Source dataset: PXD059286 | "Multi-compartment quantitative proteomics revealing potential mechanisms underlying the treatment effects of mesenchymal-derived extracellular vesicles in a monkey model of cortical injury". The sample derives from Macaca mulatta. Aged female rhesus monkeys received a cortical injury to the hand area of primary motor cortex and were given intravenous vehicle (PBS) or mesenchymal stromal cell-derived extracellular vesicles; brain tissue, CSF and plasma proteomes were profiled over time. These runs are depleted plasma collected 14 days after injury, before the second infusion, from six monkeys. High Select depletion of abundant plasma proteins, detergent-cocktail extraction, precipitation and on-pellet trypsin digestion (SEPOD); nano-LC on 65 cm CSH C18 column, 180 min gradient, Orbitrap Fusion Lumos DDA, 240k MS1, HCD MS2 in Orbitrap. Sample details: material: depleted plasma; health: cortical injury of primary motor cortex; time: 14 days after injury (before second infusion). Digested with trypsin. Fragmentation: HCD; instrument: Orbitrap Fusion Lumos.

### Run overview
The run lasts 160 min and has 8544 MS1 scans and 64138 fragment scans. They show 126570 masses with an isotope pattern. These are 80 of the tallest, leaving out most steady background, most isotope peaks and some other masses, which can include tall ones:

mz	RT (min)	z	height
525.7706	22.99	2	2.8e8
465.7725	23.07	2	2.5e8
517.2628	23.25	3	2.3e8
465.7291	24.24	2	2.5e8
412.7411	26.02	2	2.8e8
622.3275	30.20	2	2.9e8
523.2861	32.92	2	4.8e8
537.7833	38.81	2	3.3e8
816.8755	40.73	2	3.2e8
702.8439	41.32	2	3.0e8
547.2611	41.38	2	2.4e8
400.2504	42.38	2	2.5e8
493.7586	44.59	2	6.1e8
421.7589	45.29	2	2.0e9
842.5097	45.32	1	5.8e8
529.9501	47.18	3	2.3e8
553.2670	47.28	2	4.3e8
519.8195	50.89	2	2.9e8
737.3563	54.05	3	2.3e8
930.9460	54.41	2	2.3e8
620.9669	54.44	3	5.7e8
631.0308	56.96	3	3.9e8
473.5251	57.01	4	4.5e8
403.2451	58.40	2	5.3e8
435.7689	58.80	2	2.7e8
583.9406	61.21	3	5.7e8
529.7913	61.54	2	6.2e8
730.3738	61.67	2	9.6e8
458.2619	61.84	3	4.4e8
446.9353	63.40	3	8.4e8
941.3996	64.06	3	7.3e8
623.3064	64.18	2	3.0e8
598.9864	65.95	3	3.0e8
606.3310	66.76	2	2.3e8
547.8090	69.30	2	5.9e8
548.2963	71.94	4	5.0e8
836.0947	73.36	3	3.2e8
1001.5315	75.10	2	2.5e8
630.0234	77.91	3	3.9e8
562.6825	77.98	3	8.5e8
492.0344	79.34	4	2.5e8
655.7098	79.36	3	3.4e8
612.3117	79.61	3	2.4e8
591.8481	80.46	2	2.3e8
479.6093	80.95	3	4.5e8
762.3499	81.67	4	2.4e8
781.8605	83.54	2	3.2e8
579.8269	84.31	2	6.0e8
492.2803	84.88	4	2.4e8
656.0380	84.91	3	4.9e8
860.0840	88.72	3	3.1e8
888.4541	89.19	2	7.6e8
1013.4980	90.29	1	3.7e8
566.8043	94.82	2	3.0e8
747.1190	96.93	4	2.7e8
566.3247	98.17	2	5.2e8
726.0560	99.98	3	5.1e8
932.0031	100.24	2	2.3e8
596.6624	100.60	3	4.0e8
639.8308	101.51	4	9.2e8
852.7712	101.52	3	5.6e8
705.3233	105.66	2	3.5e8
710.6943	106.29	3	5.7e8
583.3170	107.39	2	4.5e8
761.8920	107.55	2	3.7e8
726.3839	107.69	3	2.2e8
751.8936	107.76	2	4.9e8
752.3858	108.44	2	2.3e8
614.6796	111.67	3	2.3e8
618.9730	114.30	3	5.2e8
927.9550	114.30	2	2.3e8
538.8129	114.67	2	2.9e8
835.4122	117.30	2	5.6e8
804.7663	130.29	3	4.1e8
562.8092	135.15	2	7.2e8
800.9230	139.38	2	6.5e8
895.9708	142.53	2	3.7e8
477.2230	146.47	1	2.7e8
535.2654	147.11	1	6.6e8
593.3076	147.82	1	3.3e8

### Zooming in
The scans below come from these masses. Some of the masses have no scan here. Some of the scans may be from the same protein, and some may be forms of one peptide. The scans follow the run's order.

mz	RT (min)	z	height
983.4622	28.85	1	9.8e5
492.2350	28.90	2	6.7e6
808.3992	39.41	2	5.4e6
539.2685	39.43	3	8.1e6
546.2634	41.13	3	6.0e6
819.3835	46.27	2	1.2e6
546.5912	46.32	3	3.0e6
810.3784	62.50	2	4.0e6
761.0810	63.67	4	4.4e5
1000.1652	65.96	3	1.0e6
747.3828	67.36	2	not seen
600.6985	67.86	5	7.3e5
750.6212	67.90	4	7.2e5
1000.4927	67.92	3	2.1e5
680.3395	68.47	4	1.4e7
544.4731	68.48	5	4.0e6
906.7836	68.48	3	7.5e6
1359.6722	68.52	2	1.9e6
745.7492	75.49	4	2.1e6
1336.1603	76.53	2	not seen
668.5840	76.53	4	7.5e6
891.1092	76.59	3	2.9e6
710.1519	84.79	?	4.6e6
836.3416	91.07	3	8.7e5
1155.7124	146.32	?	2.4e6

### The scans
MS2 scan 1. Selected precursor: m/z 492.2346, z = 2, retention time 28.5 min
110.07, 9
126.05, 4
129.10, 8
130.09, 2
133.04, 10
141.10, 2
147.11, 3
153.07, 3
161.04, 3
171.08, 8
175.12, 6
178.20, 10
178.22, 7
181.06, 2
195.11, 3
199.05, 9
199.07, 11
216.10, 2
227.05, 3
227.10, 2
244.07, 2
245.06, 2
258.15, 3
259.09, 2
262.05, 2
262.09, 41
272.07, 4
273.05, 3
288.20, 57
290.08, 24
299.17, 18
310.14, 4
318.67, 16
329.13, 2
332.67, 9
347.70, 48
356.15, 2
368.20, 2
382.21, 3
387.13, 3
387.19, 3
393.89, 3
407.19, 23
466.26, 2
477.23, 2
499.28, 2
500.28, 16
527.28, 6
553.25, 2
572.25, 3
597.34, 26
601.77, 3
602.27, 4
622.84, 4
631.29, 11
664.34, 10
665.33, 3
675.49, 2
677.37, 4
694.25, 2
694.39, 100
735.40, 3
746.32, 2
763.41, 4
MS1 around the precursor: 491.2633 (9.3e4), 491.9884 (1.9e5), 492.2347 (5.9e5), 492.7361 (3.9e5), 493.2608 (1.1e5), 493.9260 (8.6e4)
Proposed peptide: C[Carbamidomethyl]EPPPDIR (99%)
Protein: C4b-binding protein alpha chain (EGK_01711, G7MEQ0)
Peak labels:
  133.04 a1
  175.12 y1
  195.11 int. PP
  227.10 int. EP
  262.09 a2
  272.07 b2-H2O
  288.20 y2
  290.08 b2
  299.17 y5++
  310.14 int. PPD
  347.70 y6++
  387.13 b3
  407.19 int. PPPD
  500.28 y4
  597.34 y5
  677.37 y6-NH3
  694.39 y6

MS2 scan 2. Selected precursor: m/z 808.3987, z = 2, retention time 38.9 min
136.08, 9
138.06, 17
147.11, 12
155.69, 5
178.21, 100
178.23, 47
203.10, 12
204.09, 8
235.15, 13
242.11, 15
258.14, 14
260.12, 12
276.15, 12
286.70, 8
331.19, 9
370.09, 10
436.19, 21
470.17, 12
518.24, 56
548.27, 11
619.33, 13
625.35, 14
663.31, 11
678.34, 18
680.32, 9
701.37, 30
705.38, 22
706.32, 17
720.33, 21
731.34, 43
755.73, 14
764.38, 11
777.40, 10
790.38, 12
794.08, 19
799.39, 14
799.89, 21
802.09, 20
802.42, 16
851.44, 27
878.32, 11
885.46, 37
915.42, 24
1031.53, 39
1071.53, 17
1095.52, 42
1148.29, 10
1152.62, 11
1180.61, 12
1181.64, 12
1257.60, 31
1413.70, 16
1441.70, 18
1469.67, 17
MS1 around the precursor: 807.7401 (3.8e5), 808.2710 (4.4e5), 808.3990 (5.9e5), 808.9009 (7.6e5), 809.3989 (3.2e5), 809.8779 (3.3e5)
Proposed peptide: TTGVWRPSPPTC[Carbamidomethyl]EK (99%)
Protein: C4b-binding protein alpha chain (EGK_01711, G7MEQ0)
Peak labels:
  147.11 y1
  203.10 b2
  242.11 b3-H2O
  258.14 y2-H2O
  260.12 b3
  276.15 y2
  436.19 y3
  701.37 b6
  731.34 y6
  799.39 parent-H2O++
  799.89 parent-NH3++
  885.46 b8
  915.42 y8
  1071.53 y9
  1152.62 a11
  1180.61 b11
  1257.60 y10
  1413.70 y12
  1441.70 a13
  1469.67 b13

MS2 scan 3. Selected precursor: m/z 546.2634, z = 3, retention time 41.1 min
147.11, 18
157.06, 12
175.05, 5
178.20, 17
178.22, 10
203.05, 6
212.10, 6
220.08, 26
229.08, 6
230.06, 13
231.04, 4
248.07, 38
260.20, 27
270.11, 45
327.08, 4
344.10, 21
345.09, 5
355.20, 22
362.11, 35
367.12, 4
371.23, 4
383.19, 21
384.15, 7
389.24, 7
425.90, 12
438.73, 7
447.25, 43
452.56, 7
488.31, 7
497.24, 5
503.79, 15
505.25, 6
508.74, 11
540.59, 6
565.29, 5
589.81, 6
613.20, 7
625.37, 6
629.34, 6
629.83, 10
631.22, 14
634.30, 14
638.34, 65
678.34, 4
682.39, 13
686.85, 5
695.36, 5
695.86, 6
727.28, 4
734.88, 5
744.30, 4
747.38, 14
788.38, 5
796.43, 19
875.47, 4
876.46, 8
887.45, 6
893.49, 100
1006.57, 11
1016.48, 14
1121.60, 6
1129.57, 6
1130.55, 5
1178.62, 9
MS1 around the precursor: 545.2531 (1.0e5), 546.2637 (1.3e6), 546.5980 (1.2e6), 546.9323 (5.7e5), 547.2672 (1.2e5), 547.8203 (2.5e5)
Proposed peptide: C[Carbamidomethyl]SNPGDLPNGHVEIK (99%)
Protein: C4b-binding protein alpha chain (EGK_01711, G7MEQ0)
Peak labels:
  147.11 y1
  212.10 int. NP
  220.08 a2
  230.06 b2-H2O
  248.07 b2
  260.20 y2
  270.11 int. PGD
  344.10 b3-H2O
  345.09 b3-NH3
  362.11 b3
  371.23 y3-H2O
  383.19 int. PGDL
  384.15 int. NPGD
  389.24 y3
  425.90 y12+++
  438.73 y8-NH3++
  447.25 y8++
  488.31 y4
  503.79 y9++
  505.25 int. PNGHV
  540.59 parent-NH3+++
  589.81 y11++
  613.20 b6-H2O
  625.37 y5
  629.34 y12-H2O++
  629.83 y12-H2O++ M+1
  631.22 b6
  634.30 int. PNGHVE
  638.34 y12++
  682.39 y6
  686.85 y13-NH3++
  695.36 y13++
  695.86 y13++ M+1
  744.30 b7
  796.43 y7
  875.47 y8-H2O
  876.46 y8-NH3
  893.49 y8
  1006.57 y9
  1121.60 y10
  1178.62 y11

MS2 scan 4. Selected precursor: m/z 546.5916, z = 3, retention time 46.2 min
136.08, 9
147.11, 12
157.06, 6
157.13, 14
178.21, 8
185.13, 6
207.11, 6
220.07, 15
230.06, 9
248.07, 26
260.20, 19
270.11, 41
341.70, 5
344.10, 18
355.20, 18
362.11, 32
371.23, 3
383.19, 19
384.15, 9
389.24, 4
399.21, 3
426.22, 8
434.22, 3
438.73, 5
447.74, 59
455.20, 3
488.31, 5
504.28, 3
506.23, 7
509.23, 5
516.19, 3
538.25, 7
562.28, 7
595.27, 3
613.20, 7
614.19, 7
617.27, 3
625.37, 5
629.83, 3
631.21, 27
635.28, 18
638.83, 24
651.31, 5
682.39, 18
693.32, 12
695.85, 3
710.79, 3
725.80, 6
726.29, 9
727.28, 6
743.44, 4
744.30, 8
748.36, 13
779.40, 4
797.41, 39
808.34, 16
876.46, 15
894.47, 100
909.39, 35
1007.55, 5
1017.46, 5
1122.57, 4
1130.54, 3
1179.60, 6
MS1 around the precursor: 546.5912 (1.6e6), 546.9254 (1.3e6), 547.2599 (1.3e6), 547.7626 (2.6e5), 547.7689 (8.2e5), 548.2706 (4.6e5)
Relative to scan 3, the neutral mass is about 0.98 Da heavier. Recurring here: that scan's b6, b7, y1, y2, y3, y4, y5 and y6. Shifted by that mass, divided by the ion's charge: that scan's y7 to 797.41, y8 to 894.47, y8++ to 447.74, y9 to 1007.55, y9++ to 504.28.
Proposed peptide: C[Carbamidomethyl]SNPGDLPN[Deamidated]GHVEIK (99%)
Protein: C4b-binding protein alpha chain (EGK_01711, G7MEQ0)
Peak labels:
  147.11 y1
  220.07 a2
  230.06 b2-H2O
  248.07 b2
  260.20 y2
  270.11 int. PGD
  341.70 y6++
  344.10 b3-H2O
  362.11 b3
  371.23 y3-H2O
  383.19 int. PGDL
  384.15 int. NPGD
  389.24 y3
  399.21 y7++
  426.22 y12+++
  438.73 y8-H2O++
  447.74 y8++
  488.31 y4
  504.28 y9++
  506.23 int. PN[Deamidated]GHV
  595.27 int. PGDLPN[Deamidated]
  613.20 b6-H2O
  625.37 y5
  629.83 y12-H2O++
  631.21 b6
  635.28 int. PN[Deamidated]GHVE
  638.83 y12++
  682.39 y6
  695.85 y13++
  726.29 b7-H2O
  727.28 b7-NH3
  744.30 b7
  779.40 y7-H2O
  797.41 y7
  876.46 y8-H2O
  894.47 y8
  1007.55 y9
  1122.57 y10
  1179.60 y11

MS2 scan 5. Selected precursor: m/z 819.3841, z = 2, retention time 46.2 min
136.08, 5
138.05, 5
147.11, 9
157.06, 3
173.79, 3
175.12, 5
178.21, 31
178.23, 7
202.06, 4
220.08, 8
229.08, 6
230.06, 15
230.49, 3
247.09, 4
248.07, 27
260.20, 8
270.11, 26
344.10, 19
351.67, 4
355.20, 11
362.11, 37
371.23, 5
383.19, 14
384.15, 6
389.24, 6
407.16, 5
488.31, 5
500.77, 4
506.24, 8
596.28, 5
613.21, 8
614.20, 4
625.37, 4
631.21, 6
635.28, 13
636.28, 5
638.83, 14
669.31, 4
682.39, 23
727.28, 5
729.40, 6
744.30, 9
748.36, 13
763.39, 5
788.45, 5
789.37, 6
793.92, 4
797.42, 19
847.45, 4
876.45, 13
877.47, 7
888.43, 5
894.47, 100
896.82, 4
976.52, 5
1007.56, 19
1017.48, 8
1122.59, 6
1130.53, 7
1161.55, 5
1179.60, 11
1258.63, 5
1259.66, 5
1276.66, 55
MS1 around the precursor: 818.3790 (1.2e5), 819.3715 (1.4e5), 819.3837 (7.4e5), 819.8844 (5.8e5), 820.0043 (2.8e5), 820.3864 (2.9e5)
The same neutral mass as scan 4, at another charge and at about the same time. The peaks in common include scan 4's y5, y6, y7, y8, y9, y10, y11 and y12++.
Proposed peptide: C[Carbamidomethyl]SNPGDLPN[Deamidated]GHVEIK (99%)
Protein: C4b-binding protein alpha chain (EGK_01711, G7MEQ0)
Peak labels:
  147.11 y1
  220.08 a2
  230.06 b2-H2O
  248.07 b2
  260.20 y2
  270.11 int. PGD
  344.10 b3-H2O
  362.11 b3
  371.23 y3-H2O
  383.19 int. PGDL
  389.24 y3
  488.31 y4
  506.24 int. PN[Deamidated]GHV
  613.21 b6-H2O
  625.37 y5
  631.21 b6
  635.28 int. PN[Deamidated]GHVE
  638.83 y12++
  682.39 y6
  727.28 b7-NH3
  744.30 b7
  797.42 y7
  876.45 y8-H2O
  894.47 y8
  1007.56 y9
  1122.59 y10
  1179.60 y11
  1258.63 y12-H2O
  1276.66 y12

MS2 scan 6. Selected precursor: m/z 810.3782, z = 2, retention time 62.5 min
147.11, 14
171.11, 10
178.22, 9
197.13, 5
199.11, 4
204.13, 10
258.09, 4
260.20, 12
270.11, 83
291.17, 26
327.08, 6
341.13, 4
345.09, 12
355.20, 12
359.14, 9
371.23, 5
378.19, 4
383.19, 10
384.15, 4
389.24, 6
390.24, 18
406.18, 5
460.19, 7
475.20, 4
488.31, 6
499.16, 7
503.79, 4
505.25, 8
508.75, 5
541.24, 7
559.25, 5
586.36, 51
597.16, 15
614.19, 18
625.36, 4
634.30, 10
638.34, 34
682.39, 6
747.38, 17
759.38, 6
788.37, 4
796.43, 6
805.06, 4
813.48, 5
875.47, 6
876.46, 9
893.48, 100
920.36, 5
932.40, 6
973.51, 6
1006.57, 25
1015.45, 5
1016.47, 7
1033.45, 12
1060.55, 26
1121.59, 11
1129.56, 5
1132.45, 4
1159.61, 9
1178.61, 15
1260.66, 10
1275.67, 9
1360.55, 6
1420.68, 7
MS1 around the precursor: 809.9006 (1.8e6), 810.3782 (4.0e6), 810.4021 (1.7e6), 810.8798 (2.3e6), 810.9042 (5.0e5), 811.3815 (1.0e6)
Relative to scan 3, the neutral mass is about 17.03 Da lighter. Recurring here: that scan's y6, y7, y8, y9, y9++, y10, y11 and y12++. Moved by the same mass: that scan's b3 to 345.09, b6 to 614.19.
Proposed peptide: C[Pyro-carbamidomethyl]SNPGDLPNGHVEIK (70%)
Protein: C4b-binding protein alpha chain (EGK_01711, G7MEQ0), if the peptide is right
Peak labels:
  147.11 y1
  260.20 y2
  270.11 int. PGD
  327.08 b3-H2O
  345.09 b3
  371.23 y3-H2O
  383.19 int. PGDL
  384.15 int. NPGD
  389.24 y3
  406.18 int. PNGH
  488.31 y4
  499.16 b5
  503.79 y9++
  505.25 int. PNGHV
  597.16 b6-NH3
  614.19 b6
  625.36 y5
  634.30 int. PNGHVE
  638.34 y12++
  682.39 y6
  796.43 y7
  875.47 y8-H2O
  876.46 y8-NH3
  893.48 y8
  920.36 b9-H2O
  1006.57 y9
  1121.59 y10
  1132.45 b11
  1178.61 y11
  1275.67 y12
  1360.55 b13

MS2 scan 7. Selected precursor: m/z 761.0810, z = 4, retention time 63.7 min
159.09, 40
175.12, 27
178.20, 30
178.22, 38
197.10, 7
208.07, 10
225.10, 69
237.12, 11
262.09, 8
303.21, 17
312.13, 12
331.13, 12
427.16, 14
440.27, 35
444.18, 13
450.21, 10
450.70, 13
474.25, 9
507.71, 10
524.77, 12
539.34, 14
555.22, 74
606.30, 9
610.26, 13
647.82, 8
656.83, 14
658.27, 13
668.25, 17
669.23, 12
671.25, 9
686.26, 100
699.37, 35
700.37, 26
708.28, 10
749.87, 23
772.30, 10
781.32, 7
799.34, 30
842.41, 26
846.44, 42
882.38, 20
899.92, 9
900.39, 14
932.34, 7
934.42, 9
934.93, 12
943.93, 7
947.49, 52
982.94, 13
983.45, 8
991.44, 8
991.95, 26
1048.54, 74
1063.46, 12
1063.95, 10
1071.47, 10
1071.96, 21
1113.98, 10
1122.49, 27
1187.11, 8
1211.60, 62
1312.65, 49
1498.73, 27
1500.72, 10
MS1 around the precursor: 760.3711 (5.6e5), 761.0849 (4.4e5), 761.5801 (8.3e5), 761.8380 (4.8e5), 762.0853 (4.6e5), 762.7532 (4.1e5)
Proposed peptide: SHSDQMLTC[Carbamidomethyl]NS[Dehydrated]DGQWTYTTFC[Carbamidomethyl]VHKR (75%) / SHSDQMLTC[Carbamidomethyl]NSD[Dehydrated]GQWTYTTFC[Carbamidomethyl]VHKR (15%)
Localization is not certain.
Protein: C4b-binding protein alpha chain (EGK_01711, G7MEQ0)
Peak labels for the first candidate:
  159.09 immonium W
  175.12 y1
  197.10 a2
  225.10 b2
  262.09 int. TC[Carbamidomethyl]
  303.21 y2
  312.13 b3
  331.13 int. SDQ
  427.16 b4
  440.27 y3
  450.70 b8++
  474.25 y7++
  524.77 y8++
  539.34 y4
  555.22 b5
  606.30 y9++
  647.82 y10-H2O++
  656.83 y10++
  668.25 b6-H2O
  669.23 b6-NH3
  671.25 b12-NH3++
  686.26 b6
  699.37 y5
  708.28 b13++
  749.87 y11++
  772.30 b14++
  781.32 b7-H2O
  799.34 b7
  842.41 y13++
  846.44 y6
  882.38 b8-H2O
  899.92 y14++
  900.39 b8
  947.49 y7
  982.94 y16-NH3++
  1048.54 y8
  1071.47 y17++
  1071.96 y17++ M+1
  1211.60 y9
  1312.65 y10
  1498.73 y11

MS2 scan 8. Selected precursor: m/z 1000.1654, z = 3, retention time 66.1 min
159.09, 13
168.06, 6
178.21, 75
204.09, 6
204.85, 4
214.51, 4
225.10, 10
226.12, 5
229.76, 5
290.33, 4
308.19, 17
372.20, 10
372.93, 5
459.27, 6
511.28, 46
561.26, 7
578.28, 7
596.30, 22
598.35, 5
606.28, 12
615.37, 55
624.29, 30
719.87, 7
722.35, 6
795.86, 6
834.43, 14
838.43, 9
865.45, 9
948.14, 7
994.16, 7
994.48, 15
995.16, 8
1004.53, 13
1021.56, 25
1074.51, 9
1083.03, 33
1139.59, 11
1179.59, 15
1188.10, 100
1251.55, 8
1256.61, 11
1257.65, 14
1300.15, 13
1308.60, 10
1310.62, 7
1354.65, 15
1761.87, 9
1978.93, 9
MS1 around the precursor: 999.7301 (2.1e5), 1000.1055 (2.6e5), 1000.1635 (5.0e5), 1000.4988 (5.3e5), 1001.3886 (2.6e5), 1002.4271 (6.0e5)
Proposed peptide: GVGWSHPLPQC[Carbamidomethyl]EIVKC[Carbamidomethyl]EPPPDIRNGR (90%)
Protein: C4b-binding protein alpha chain (EGK_01711, G7MEQ0)
Peak labels:
  159.09 immonium W
  225.10 int. SH
  226.12 int. PQ
  308.19 y5++
  511.28 y9++
  596.30 a6
  598.35 y5-NH3
  606.28 b6-H2O
  615.37 y5
  624.29 b6
  719.87 y12++
  722.35 b13-H2O++
  834.43 b8
  948.14 y24+++
  994.16 parent-H2O+++
  994.48 parent-NH3+++
  1004.53 y9-NH3
  1021.56 y9
  1074.51 y18-NH3++
  1083.03 y18++
  1139.59 y19++
  1179.59 y20-NH3++
  1188.10 y20++
  1300.15 y22++
  1310.62 y11

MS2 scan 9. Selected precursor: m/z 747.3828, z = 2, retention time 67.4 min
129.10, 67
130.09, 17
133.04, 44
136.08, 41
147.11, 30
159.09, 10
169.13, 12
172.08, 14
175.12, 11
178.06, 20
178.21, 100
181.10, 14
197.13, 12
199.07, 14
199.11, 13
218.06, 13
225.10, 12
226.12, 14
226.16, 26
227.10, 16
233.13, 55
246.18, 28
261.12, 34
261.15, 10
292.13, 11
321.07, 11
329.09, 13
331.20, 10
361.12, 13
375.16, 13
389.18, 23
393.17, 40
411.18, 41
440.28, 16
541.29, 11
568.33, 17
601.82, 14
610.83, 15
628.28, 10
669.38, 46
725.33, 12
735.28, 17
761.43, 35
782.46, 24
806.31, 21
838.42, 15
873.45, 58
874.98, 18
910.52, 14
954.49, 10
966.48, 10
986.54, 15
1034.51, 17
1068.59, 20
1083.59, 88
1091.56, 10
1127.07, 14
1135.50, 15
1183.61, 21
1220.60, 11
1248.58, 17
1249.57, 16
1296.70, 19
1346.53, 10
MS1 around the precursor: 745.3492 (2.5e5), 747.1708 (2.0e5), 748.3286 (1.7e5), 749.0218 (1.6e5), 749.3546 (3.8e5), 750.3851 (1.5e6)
Proposed peptide: WSHPLPQC[Carbamidomethyl]EIVK (99%)
Protein: C4b-binding protein alpha chain (EGK_01711, G7MEQ0)
Peak labels:
  129.10 y1-H2O
  130.09 y1-NH3
  133.04 immonium C(cam)
  147.11 y1
  159.09 immonium W
  246.18 y2
  393.17 b3-H2O
  411.18 b3
  601.82 y10-H2O++
  610.83 y10++
  628.28 int. PQC[Carbamidomethyl]EI
  725.33 int. PLPQC[Carbamidomethyl]E
  873.45 y7
  986.54 y8
  1083.59 y9
  1135.50 b9
  1248.58 b10

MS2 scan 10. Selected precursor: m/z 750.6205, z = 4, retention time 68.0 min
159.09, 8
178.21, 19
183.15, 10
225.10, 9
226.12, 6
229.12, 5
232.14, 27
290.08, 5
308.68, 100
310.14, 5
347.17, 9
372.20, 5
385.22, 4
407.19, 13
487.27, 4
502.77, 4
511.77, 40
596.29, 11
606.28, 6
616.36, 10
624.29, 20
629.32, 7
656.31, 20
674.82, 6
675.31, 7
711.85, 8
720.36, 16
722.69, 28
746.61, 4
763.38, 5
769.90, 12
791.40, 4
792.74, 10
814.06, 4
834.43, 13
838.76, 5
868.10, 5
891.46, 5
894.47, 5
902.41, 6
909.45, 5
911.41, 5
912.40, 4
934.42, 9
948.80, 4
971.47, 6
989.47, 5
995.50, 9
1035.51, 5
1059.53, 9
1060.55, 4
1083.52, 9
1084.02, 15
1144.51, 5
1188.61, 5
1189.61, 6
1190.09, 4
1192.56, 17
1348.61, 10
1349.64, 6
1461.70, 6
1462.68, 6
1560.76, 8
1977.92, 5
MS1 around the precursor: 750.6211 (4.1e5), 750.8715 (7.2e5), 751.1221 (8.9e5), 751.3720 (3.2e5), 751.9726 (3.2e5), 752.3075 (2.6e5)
Relative to scan 8, the neutral mass is about 0.98 Da heavier. The peaks in common include that scan's b6 and b8. Moved by the same mass, divided by the ion's charge: that scan's y5 to 616.36, y5++ to 308.68, y9++ to 511.77, y12++ to 720.36, y18++ to 1083.52.
Proposed peptide: GVGWSHPLPQC[Carbamidomethyl]EIVKC[Carbamidomethyl]EPPPDIRN[Deamidated]GR (90%)
Protein: C4b-binding protein alpha chain (EGK_01711, G7MEQ0)
Peak labels:
  159.09 immonium W
  225.10 int. SH
  226.12 int. PQ
  229.12 int. DI
  232.14 y2
  290.08 int. C[Carbamidomethyl]E
  308.68 y5++
  310.14 int. PPD
  347.17 y3
  385.22 int. DIR
  407.19 int. PPPD
  502.77 y9-H2O++
  511.77 y9++
  596.29 a6
  606.28 b6-H2O
  616.36 y5
  624.29 b6
  656.31 y11++
  674.82 b12++
  675.31 b12++ M+1
  711.85 y12-NH3++
  720.36 y12++
  722.69 y18+++
  769.90 y13++
  792.74 y20+++
  834.43 b8
  989.47 b17++
  1059.53 b10
  1083.52 y18++
  1084.02 y18++ M+1
  1188.61 y20++
  1192.56 b21++
  1348.61 b12
  1461.70 b13
  1560.76 b14
  1977.92 b17

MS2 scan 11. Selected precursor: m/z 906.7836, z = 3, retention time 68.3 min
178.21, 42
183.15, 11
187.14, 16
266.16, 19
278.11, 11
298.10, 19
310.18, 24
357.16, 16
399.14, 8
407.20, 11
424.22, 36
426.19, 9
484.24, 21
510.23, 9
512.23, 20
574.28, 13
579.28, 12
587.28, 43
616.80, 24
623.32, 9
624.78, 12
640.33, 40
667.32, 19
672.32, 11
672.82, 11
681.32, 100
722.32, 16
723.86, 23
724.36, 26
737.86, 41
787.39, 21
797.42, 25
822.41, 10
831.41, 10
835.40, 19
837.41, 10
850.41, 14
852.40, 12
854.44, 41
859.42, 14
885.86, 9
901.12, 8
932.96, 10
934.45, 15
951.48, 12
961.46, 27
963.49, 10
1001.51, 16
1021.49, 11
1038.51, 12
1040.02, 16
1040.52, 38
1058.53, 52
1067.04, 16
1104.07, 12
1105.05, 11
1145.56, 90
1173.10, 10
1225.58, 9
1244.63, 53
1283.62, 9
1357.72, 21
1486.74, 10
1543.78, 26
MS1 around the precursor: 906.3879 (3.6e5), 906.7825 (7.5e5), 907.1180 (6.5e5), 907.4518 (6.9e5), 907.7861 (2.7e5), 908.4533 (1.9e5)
Proposed peptide: ITC[Carbamidomethyl]HKPDVSHGEIVSGFGPIYNYK (99%)
Protein: C4b-binding protein alpha chain (EGK_01711, G7MEQ0)
Peak labels:
  187.14 a2
  266.16 int. HK
  278.11 int. YN
  298.10 int. C[Carbamidomethyl]H
  310.18 y2
  357.16 b3-H2O
  407.20 y3-NH3
  424.22 y3
  426.19 int. C[Carbamidomethyl]HK
  484.24 a4
  512.23 b4
  579.28 b10-H2O++
  587.28 y4
  616.80 b11++
  640.33 b5
  681.32 b12++
  737.86 b13++
  787.39 b14++
  797.42 y6
  822.41 b15-NH3++
  837.41 y7-NH3
  850.41 b16-H2O++
  852.40 b7
  854.44 y7
  859.42 b16++
  932.96 b17++
  934.45 b8-NH3
  951.48 b8
  961.46 b18++
  1001.51 y8
  1021.49 b9-NH3
  1038.51 b9
  1040.02 y19++
  1040.52 y19++ M+1
  1058.53 y9
  1104.07 y20++
  1145.56 y10
  1244.63 y11
  1357.72 y12
  1486.74 y13
  1543.78 y14

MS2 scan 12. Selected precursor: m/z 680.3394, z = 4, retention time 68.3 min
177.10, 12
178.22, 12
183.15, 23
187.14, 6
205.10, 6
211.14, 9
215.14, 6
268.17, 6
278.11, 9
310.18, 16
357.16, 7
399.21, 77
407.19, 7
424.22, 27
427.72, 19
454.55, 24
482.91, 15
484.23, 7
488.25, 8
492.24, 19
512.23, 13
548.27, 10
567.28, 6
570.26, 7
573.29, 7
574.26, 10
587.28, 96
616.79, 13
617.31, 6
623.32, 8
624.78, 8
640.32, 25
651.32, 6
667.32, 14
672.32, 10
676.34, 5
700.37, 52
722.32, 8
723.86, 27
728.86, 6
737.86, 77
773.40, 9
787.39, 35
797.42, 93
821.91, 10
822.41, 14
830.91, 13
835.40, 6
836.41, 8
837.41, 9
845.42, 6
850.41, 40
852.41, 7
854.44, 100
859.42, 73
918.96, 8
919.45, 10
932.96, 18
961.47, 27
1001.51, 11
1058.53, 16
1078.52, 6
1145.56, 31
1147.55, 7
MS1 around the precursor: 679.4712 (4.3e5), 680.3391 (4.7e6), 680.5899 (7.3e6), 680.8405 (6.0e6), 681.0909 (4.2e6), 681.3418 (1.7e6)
The same neutral mass as scan 11, in a different charge state and at about the same time. Shared peaks include that scan's y2, y3, y4, y6, y7, y8, y9 and y10.
Proposed peptide: ITC[Carbamidomethyl]HKPDVSHGEIVSGFGPIYNYK (99%)
Protein: C4b-binding protein alpha chain (EGK_01711, G7MEQ0)
Peak labels:
  177.10 int. GF-CO
  183.15 int. PI-CO
  187.14 a2
  205.10 int. GF
  211.14 int. PI
  215.14 b2
  268.17 int. GPI
  278.11 int. YN
  310.18 y2
  357.16 b3-H2O
  399.21 y6++
  407.19 y3-NH3
  424.22 y3
  427.72 y7++
  454.55 b12+++
  484.23 a4
  488.25 int. PIYN
  492.24 b13+++
  512.23 b4
  570.26 y4-NH3
  573.29 y10++
  587.28 y4
  616.79 b11++
  640.32 b5
  651.32 int. PIYNY
  672.32 b12-H2O++
  700.37 y5
  728.86 b13-H2O++
  737.86 b13++
  787.39 b14++
  797.42 y6
  821.91 b15-H2O++
  822.41 b15-H2O++ M+1
  830.91 b15++
  835.40 y22+++
  837.41 y7-NH3
  850.41 b16-H2O++
  852.41 b7
  854.44 y7
  859.42 b16++
  932.96 b17++
  961.47 b18++
  1001.51 y8
  1058.53 y9
  1145.56 y10

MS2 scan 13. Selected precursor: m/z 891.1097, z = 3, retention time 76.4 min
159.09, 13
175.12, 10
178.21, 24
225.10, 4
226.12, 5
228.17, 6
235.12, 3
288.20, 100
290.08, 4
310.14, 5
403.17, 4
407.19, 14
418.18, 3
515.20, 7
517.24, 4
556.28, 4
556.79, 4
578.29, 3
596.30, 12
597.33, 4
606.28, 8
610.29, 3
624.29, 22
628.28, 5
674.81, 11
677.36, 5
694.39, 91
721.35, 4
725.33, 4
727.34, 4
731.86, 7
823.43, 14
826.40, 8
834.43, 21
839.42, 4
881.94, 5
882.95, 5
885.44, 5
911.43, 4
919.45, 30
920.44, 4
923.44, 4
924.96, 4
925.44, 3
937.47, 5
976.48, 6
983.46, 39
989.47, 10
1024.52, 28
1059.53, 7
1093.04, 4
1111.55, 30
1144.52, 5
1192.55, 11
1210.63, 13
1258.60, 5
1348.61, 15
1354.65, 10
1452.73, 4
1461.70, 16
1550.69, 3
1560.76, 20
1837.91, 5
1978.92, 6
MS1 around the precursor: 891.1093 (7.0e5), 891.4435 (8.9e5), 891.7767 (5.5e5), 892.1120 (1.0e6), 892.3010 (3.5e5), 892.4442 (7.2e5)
Compared with scan 8, the neutral mass is about 327.17 Da lighter. The peaks in common include that scan's b6 and b8. Moved by the same mass, divided by the ion's charge: scan 8's y5 to 288.20 (y2 here), y9 to 694.39 (y6 here), y11 to 983.46 (y8 here), y12++ to 556.28 (y9++ here), y18++ to 919.45 (y15++ here).
Proposed peptide: GVGWSHPLPQC[Carbamidomethyl]EIVKC[Carbamidomethyl]EPPPDIR (99%)
Protein: C4b-binding protein alpha chain (EGK_01711, G7MEQ0)
Peak labels:
  159.09 immonium W
  175.12 y1
  225.10 int. SH
  226.12 int. PQ
  228.17 int. VK
  235.12 int. HP
  288.20 y2
  290.08 int. C[Carbamidomethyl]E
  310.14 int. PPD
  403.17 int. C[Carbamidomethyl]EI
  407.19 int. PPPD
  418.18 int. KC[Carbamidomethyl]E
  556.28 y9++
  556.79 y9++ M+1
  596.30 a6
  597.33 y5
  606.28 b6-H2O
  610.29 b11++
  624.29 b6
  628.28 int. PQC[Carbamidomethyl]EI
  674.81 b12++
  677.36 y6-NH3
  694.39 y6
  721.35 b7
  725.33 int. PLPQC[Carbamidomethyl]E
  727.34 int. PQC[Carbamidomethyl]EIV
  823.43 y7
  834.43 b8
  885.44 parent-NH3+++
  919.45 y15++
  924.96 b16++
  983.46 y8
  989.47 b17++
  1024.52 y17++
  1059.53 b10
  1093.04 y18++
  1111.55 y9
  1192.55 b21++
  1210.63 y10
  1348.61 b12
  1452.73 y12
  1461.70 b13
  1560.76 b14
  1837.91 y15

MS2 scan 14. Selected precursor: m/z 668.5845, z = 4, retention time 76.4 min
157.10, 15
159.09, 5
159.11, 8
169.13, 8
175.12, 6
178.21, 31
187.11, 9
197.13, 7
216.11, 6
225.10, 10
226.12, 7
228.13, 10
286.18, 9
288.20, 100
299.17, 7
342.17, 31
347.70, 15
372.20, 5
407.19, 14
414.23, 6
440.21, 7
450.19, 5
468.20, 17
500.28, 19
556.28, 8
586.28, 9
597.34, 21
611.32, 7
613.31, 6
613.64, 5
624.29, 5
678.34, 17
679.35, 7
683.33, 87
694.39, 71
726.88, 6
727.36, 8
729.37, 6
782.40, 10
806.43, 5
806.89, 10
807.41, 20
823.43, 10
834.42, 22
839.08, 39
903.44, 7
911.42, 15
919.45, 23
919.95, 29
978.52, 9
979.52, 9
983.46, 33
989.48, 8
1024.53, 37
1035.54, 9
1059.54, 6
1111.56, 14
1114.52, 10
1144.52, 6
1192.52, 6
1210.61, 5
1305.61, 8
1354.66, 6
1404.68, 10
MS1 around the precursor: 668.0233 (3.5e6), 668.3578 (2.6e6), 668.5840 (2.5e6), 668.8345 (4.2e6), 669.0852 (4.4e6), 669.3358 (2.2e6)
The same neutral mass as scan 13, at another charge and at about the same time. Shared peaks include that scan's y6, y7, y8, y9, y9++, y10, y15++ and y17++.
Proposed peptide: GVGWSHPLPQC[Carbamidomethyl]EIVKC[Carbamidomethyl]EPPPDIR (99%)
Protein: C4b-binding protein alpha chain (EGK_01711, G7MEQ0)
Peak labels:
  157.10 b2
  159.09 immonium W
  175.12 y1
  225.10 int. SH
  226.12 int. PQ
  288.20 y2
  299.17 y5++
  347.70 y6++
  407.19 int. PPPD
  468.20 int. GWSH
  500.28 y4
  556.28 y9++
  597.34 y5
  613.31 y15+++
  624.29 b6
  694.39 y6
  726.88 y12++
  806.43 a8
  806.89 y13++
  823.43 y7
  834.42 b8
  839.08 y21+++
  919.45 y15++
  919.95 y15++ M+1
  983.46 y8
  989.48 b17++
  1024.53 y17++
  1059.54 b10
  1111.56 y9
  1210.61 y10
Apparently also in the isolation window: SVVQPSVGAAAGPVVPPC[Carbamidomethyl]PGR (3+), giving b2 187.11, b3 286.18, b4 414.23, y5 586.28, y6 683.33, y7 782.40, y9 978.52, y10 1035.54

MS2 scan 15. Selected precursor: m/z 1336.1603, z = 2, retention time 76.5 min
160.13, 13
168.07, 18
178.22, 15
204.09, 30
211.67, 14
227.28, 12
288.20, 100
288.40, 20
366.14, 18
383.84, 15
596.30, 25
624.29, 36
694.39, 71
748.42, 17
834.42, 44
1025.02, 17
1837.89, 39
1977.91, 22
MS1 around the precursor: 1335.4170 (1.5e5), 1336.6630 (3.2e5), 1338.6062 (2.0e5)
The same neutral mass as scan 13, in a different charge state and at about the same time. Shared peaks include that scan's b6, b8, y2, y6 and y15.
Proposed peptide: GVGWSHPLPQC[Carbamidomethyl]EIVKC[Carbamidomethyl]EPPPDIR (60%)
Protein: C4b-binding protein alpha chain (EGK_01711, G7MEQ0), if the peptide is right
Peak labels:
  288.20 y2
  624.29 b6
  694.39 y6
  834.42 b8
  1837.89 y15
  1977.91 b17

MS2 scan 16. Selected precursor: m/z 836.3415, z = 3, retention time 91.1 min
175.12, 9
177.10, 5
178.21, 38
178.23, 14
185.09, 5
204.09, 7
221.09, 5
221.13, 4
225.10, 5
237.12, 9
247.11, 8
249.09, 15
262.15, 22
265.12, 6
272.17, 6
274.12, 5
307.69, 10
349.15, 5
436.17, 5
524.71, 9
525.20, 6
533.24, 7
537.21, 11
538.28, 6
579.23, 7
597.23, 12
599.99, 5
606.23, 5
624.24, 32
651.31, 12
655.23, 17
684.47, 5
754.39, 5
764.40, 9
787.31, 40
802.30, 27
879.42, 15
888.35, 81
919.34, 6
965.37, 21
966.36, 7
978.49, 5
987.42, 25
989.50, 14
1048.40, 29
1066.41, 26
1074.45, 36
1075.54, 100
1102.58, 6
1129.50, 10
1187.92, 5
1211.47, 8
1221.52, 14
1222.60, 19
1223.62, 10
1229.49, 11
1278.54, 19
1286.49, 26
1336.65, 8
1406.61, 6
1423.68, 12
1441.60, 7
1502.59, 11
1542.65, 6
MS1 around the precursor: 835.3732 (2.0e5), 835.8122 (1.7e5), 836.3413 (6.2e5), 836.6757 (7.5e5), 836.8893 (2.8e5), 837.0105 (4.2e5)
Proposed peptide: HSGEEDFYTYGFSVTYSC[Carbamidomethyl]DSR (99%)
Protein: C4b-binding protein alpha chain (EGK_01711, G7MEQ0)
Peak labels:
  175.12 y1
  221.09 int. YG
  225.10 b2
  237.12 int. YT-CO
  247.11 int. YT-H2O
  262.15 y2
  265.12 int. YT
  436.17 y7-NH3++
  524.71 b9-H2O++
  537.21 y4
  606.23 y5-H2O
  624.24 y5
  655.23 b6
  787.31 y6
  802.30 b7
  888.35 y7
  965.37 b8
  987.42 y8
  1048.40 b9-H2O
  1066.41 b9
  1074.45 y9
  1211.47 b10-H2O
  1221.52 y10
  1229.49 b10
  1278.54 y11
  1286.49 b11
  1441.60 y12
  1502.59 b13-H2O
  1542.65 y13
Apparently also in the isolation window: M[Oxidation]TSNFPVDLSEYPR (2+), giving b2 249.09, y2 272.17, b5 597.23, y5 651.31, y6 764.40, y7 879.42, y8 978.49, y9 1075.54, y11 1336.65

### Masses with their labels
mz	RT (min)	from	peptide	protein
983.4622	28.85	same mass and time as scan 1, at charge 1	C[Carbamidomethyl]EPPPDIR	C4b-binding protein alpha chain (G7MEQ0)
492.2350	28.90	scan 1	C[Carbamidomethyl]EPPPDIR	C4b-binding protein alpha chain (G7MEQ0)
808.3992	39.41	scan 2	TTGVWRPSPPTC[Carbamidomethyl]EK	C4b-binding protein alpha chain (G7MEQ0)
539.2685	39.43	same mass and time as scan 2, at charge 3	TTGVWRPSPPTC[Carbamidomethyl]EK	C4b-binding protein alpha chain (G7MEQ0)
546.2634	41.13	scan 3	C[Carbamidomethyl]SNPGDLPNGHVEIK	C4b-binding protein alpha chain (G7MEQ0)
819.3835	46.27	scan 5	C[Carbamidomethyl]SNPGDLPN[Deamidated]GHVEIK	C4b-binding protein alpha chain (G7MEQ0)
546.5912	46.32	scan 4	C[Carbamidomethyl]SNPGDLPN[Deamidated]GHVEIK	C4b-binding protein alpha chain (G7MEQ0)
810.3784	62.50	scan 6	C[Pyro-carbamidomethyl]SNPGDLPNGHVEIK (uncertain)	C4b-binding protein alpha chain (G7MEQ0), if the peptide is right
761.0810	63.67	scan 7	SHSDQMLTC[Carbamidomethyl]NS[Dehydrated]DGQWTYTTFC[Carbamidomethyl]VHKR (site uncertain)	C4b-binding protein alpha chain (G7MEQ0)
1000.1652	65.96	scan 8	GVGWSHPLPQC[Carbamidomethyl]EIVKC[Carbamidomethyl]EPPPDIRNGR	C4b-binding protein alpha chain (G7MEQ0)
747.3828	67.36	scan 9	WSHPLPQC[Carbamidomethyl]EIVK	C4b-binding protein alpha chain (G7MEQ0)
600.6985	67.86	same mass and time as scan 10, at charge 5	GVGWSHPLPQC[Carbamidomethyl]EIVKC[Carbamidomethyl]EPPPDIRN[Deamidated]GR	C4b-binding protein alpha chain (G7MEQ0)
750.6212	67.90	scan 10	GVGWSHPLPQC[Carbamidomethyl]EIVKC[Carbamidomethyl]EPPPDIRN[Deamidated]GR	C4b-binding protein alpha chain (G7MEQ0)
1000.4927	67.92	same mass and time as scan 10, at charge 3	GVGWSHPLPQC[Carbamidomethyl]EIVKC[Carbamidomethyl]EPPPDIRN[Deamidated]GR	C4b-binding protein alpha chain (G7MEQ0)
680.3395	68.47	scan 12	ITC[Carbamidomethyl]HKPDVSHGEIVSGFGPIYNYK	C4b-binding protein alpha chain (G7MEQ0)
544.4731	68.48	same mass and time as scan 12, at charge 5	ITC[Carbamidomethyl]HKPDVSHGEIVSGFGPIYNYK	C4b-binding protein alpha chain (G7MEQ0)
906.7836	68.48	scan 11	ITC[Carbamidomethyl]HKPDVSHGEIVSGFGPIYNYK	C4b-binding protein alpha chain (G7MEQ0)
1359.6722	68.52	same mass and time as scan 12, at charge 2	ITC[Carbamidomethyl]HKPDVSHGEIVSGFGPIYNYK	C4b-binding protein alpha chain (G7MEQ0)
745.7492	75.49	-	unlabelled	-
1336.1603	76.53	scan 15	GVGWSHPLPQC[Carbamidomethyl]EIVKC[Carbamidomethyl]EPPPDIR (uncertain)	C4b-binding protein alpha chain (G7MEQ0), if the peptide is right
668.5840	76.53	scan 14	GVGWSHPLPQC[Carbamidomethyl]EIVKC[Carbamidomethyl]EPPPDIR	C4b-binding protein alpha chain (G7MEQ0)
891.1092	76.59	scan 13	GVGWSHPLPQC[Carbamidomethyl]EIVKC[Carbamidomethyl]EPPPDIR	C4b-binding protein alpha chain (G7MEQ0)
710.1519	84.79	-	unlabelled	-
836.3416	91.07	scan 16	HSGEEDFYTYGFSVTYSC[Carbamidomethyl]DSR	C4b-binding protein alpha chain (G7MEQ0)
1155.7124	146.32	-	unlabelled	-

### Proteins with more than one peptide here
- Scans 1, 2, 3, 4, 5, 7, 8, 9, 10, 11, 12, 13, 14 and 16: 9 peptides of C4b-binding protein alpha chain (EGK_01711, G7MEQ0). These scans cover residues 161-200, 233-279 and 296-333 of its 670 residues. Scans 6 and 15 may belong here too.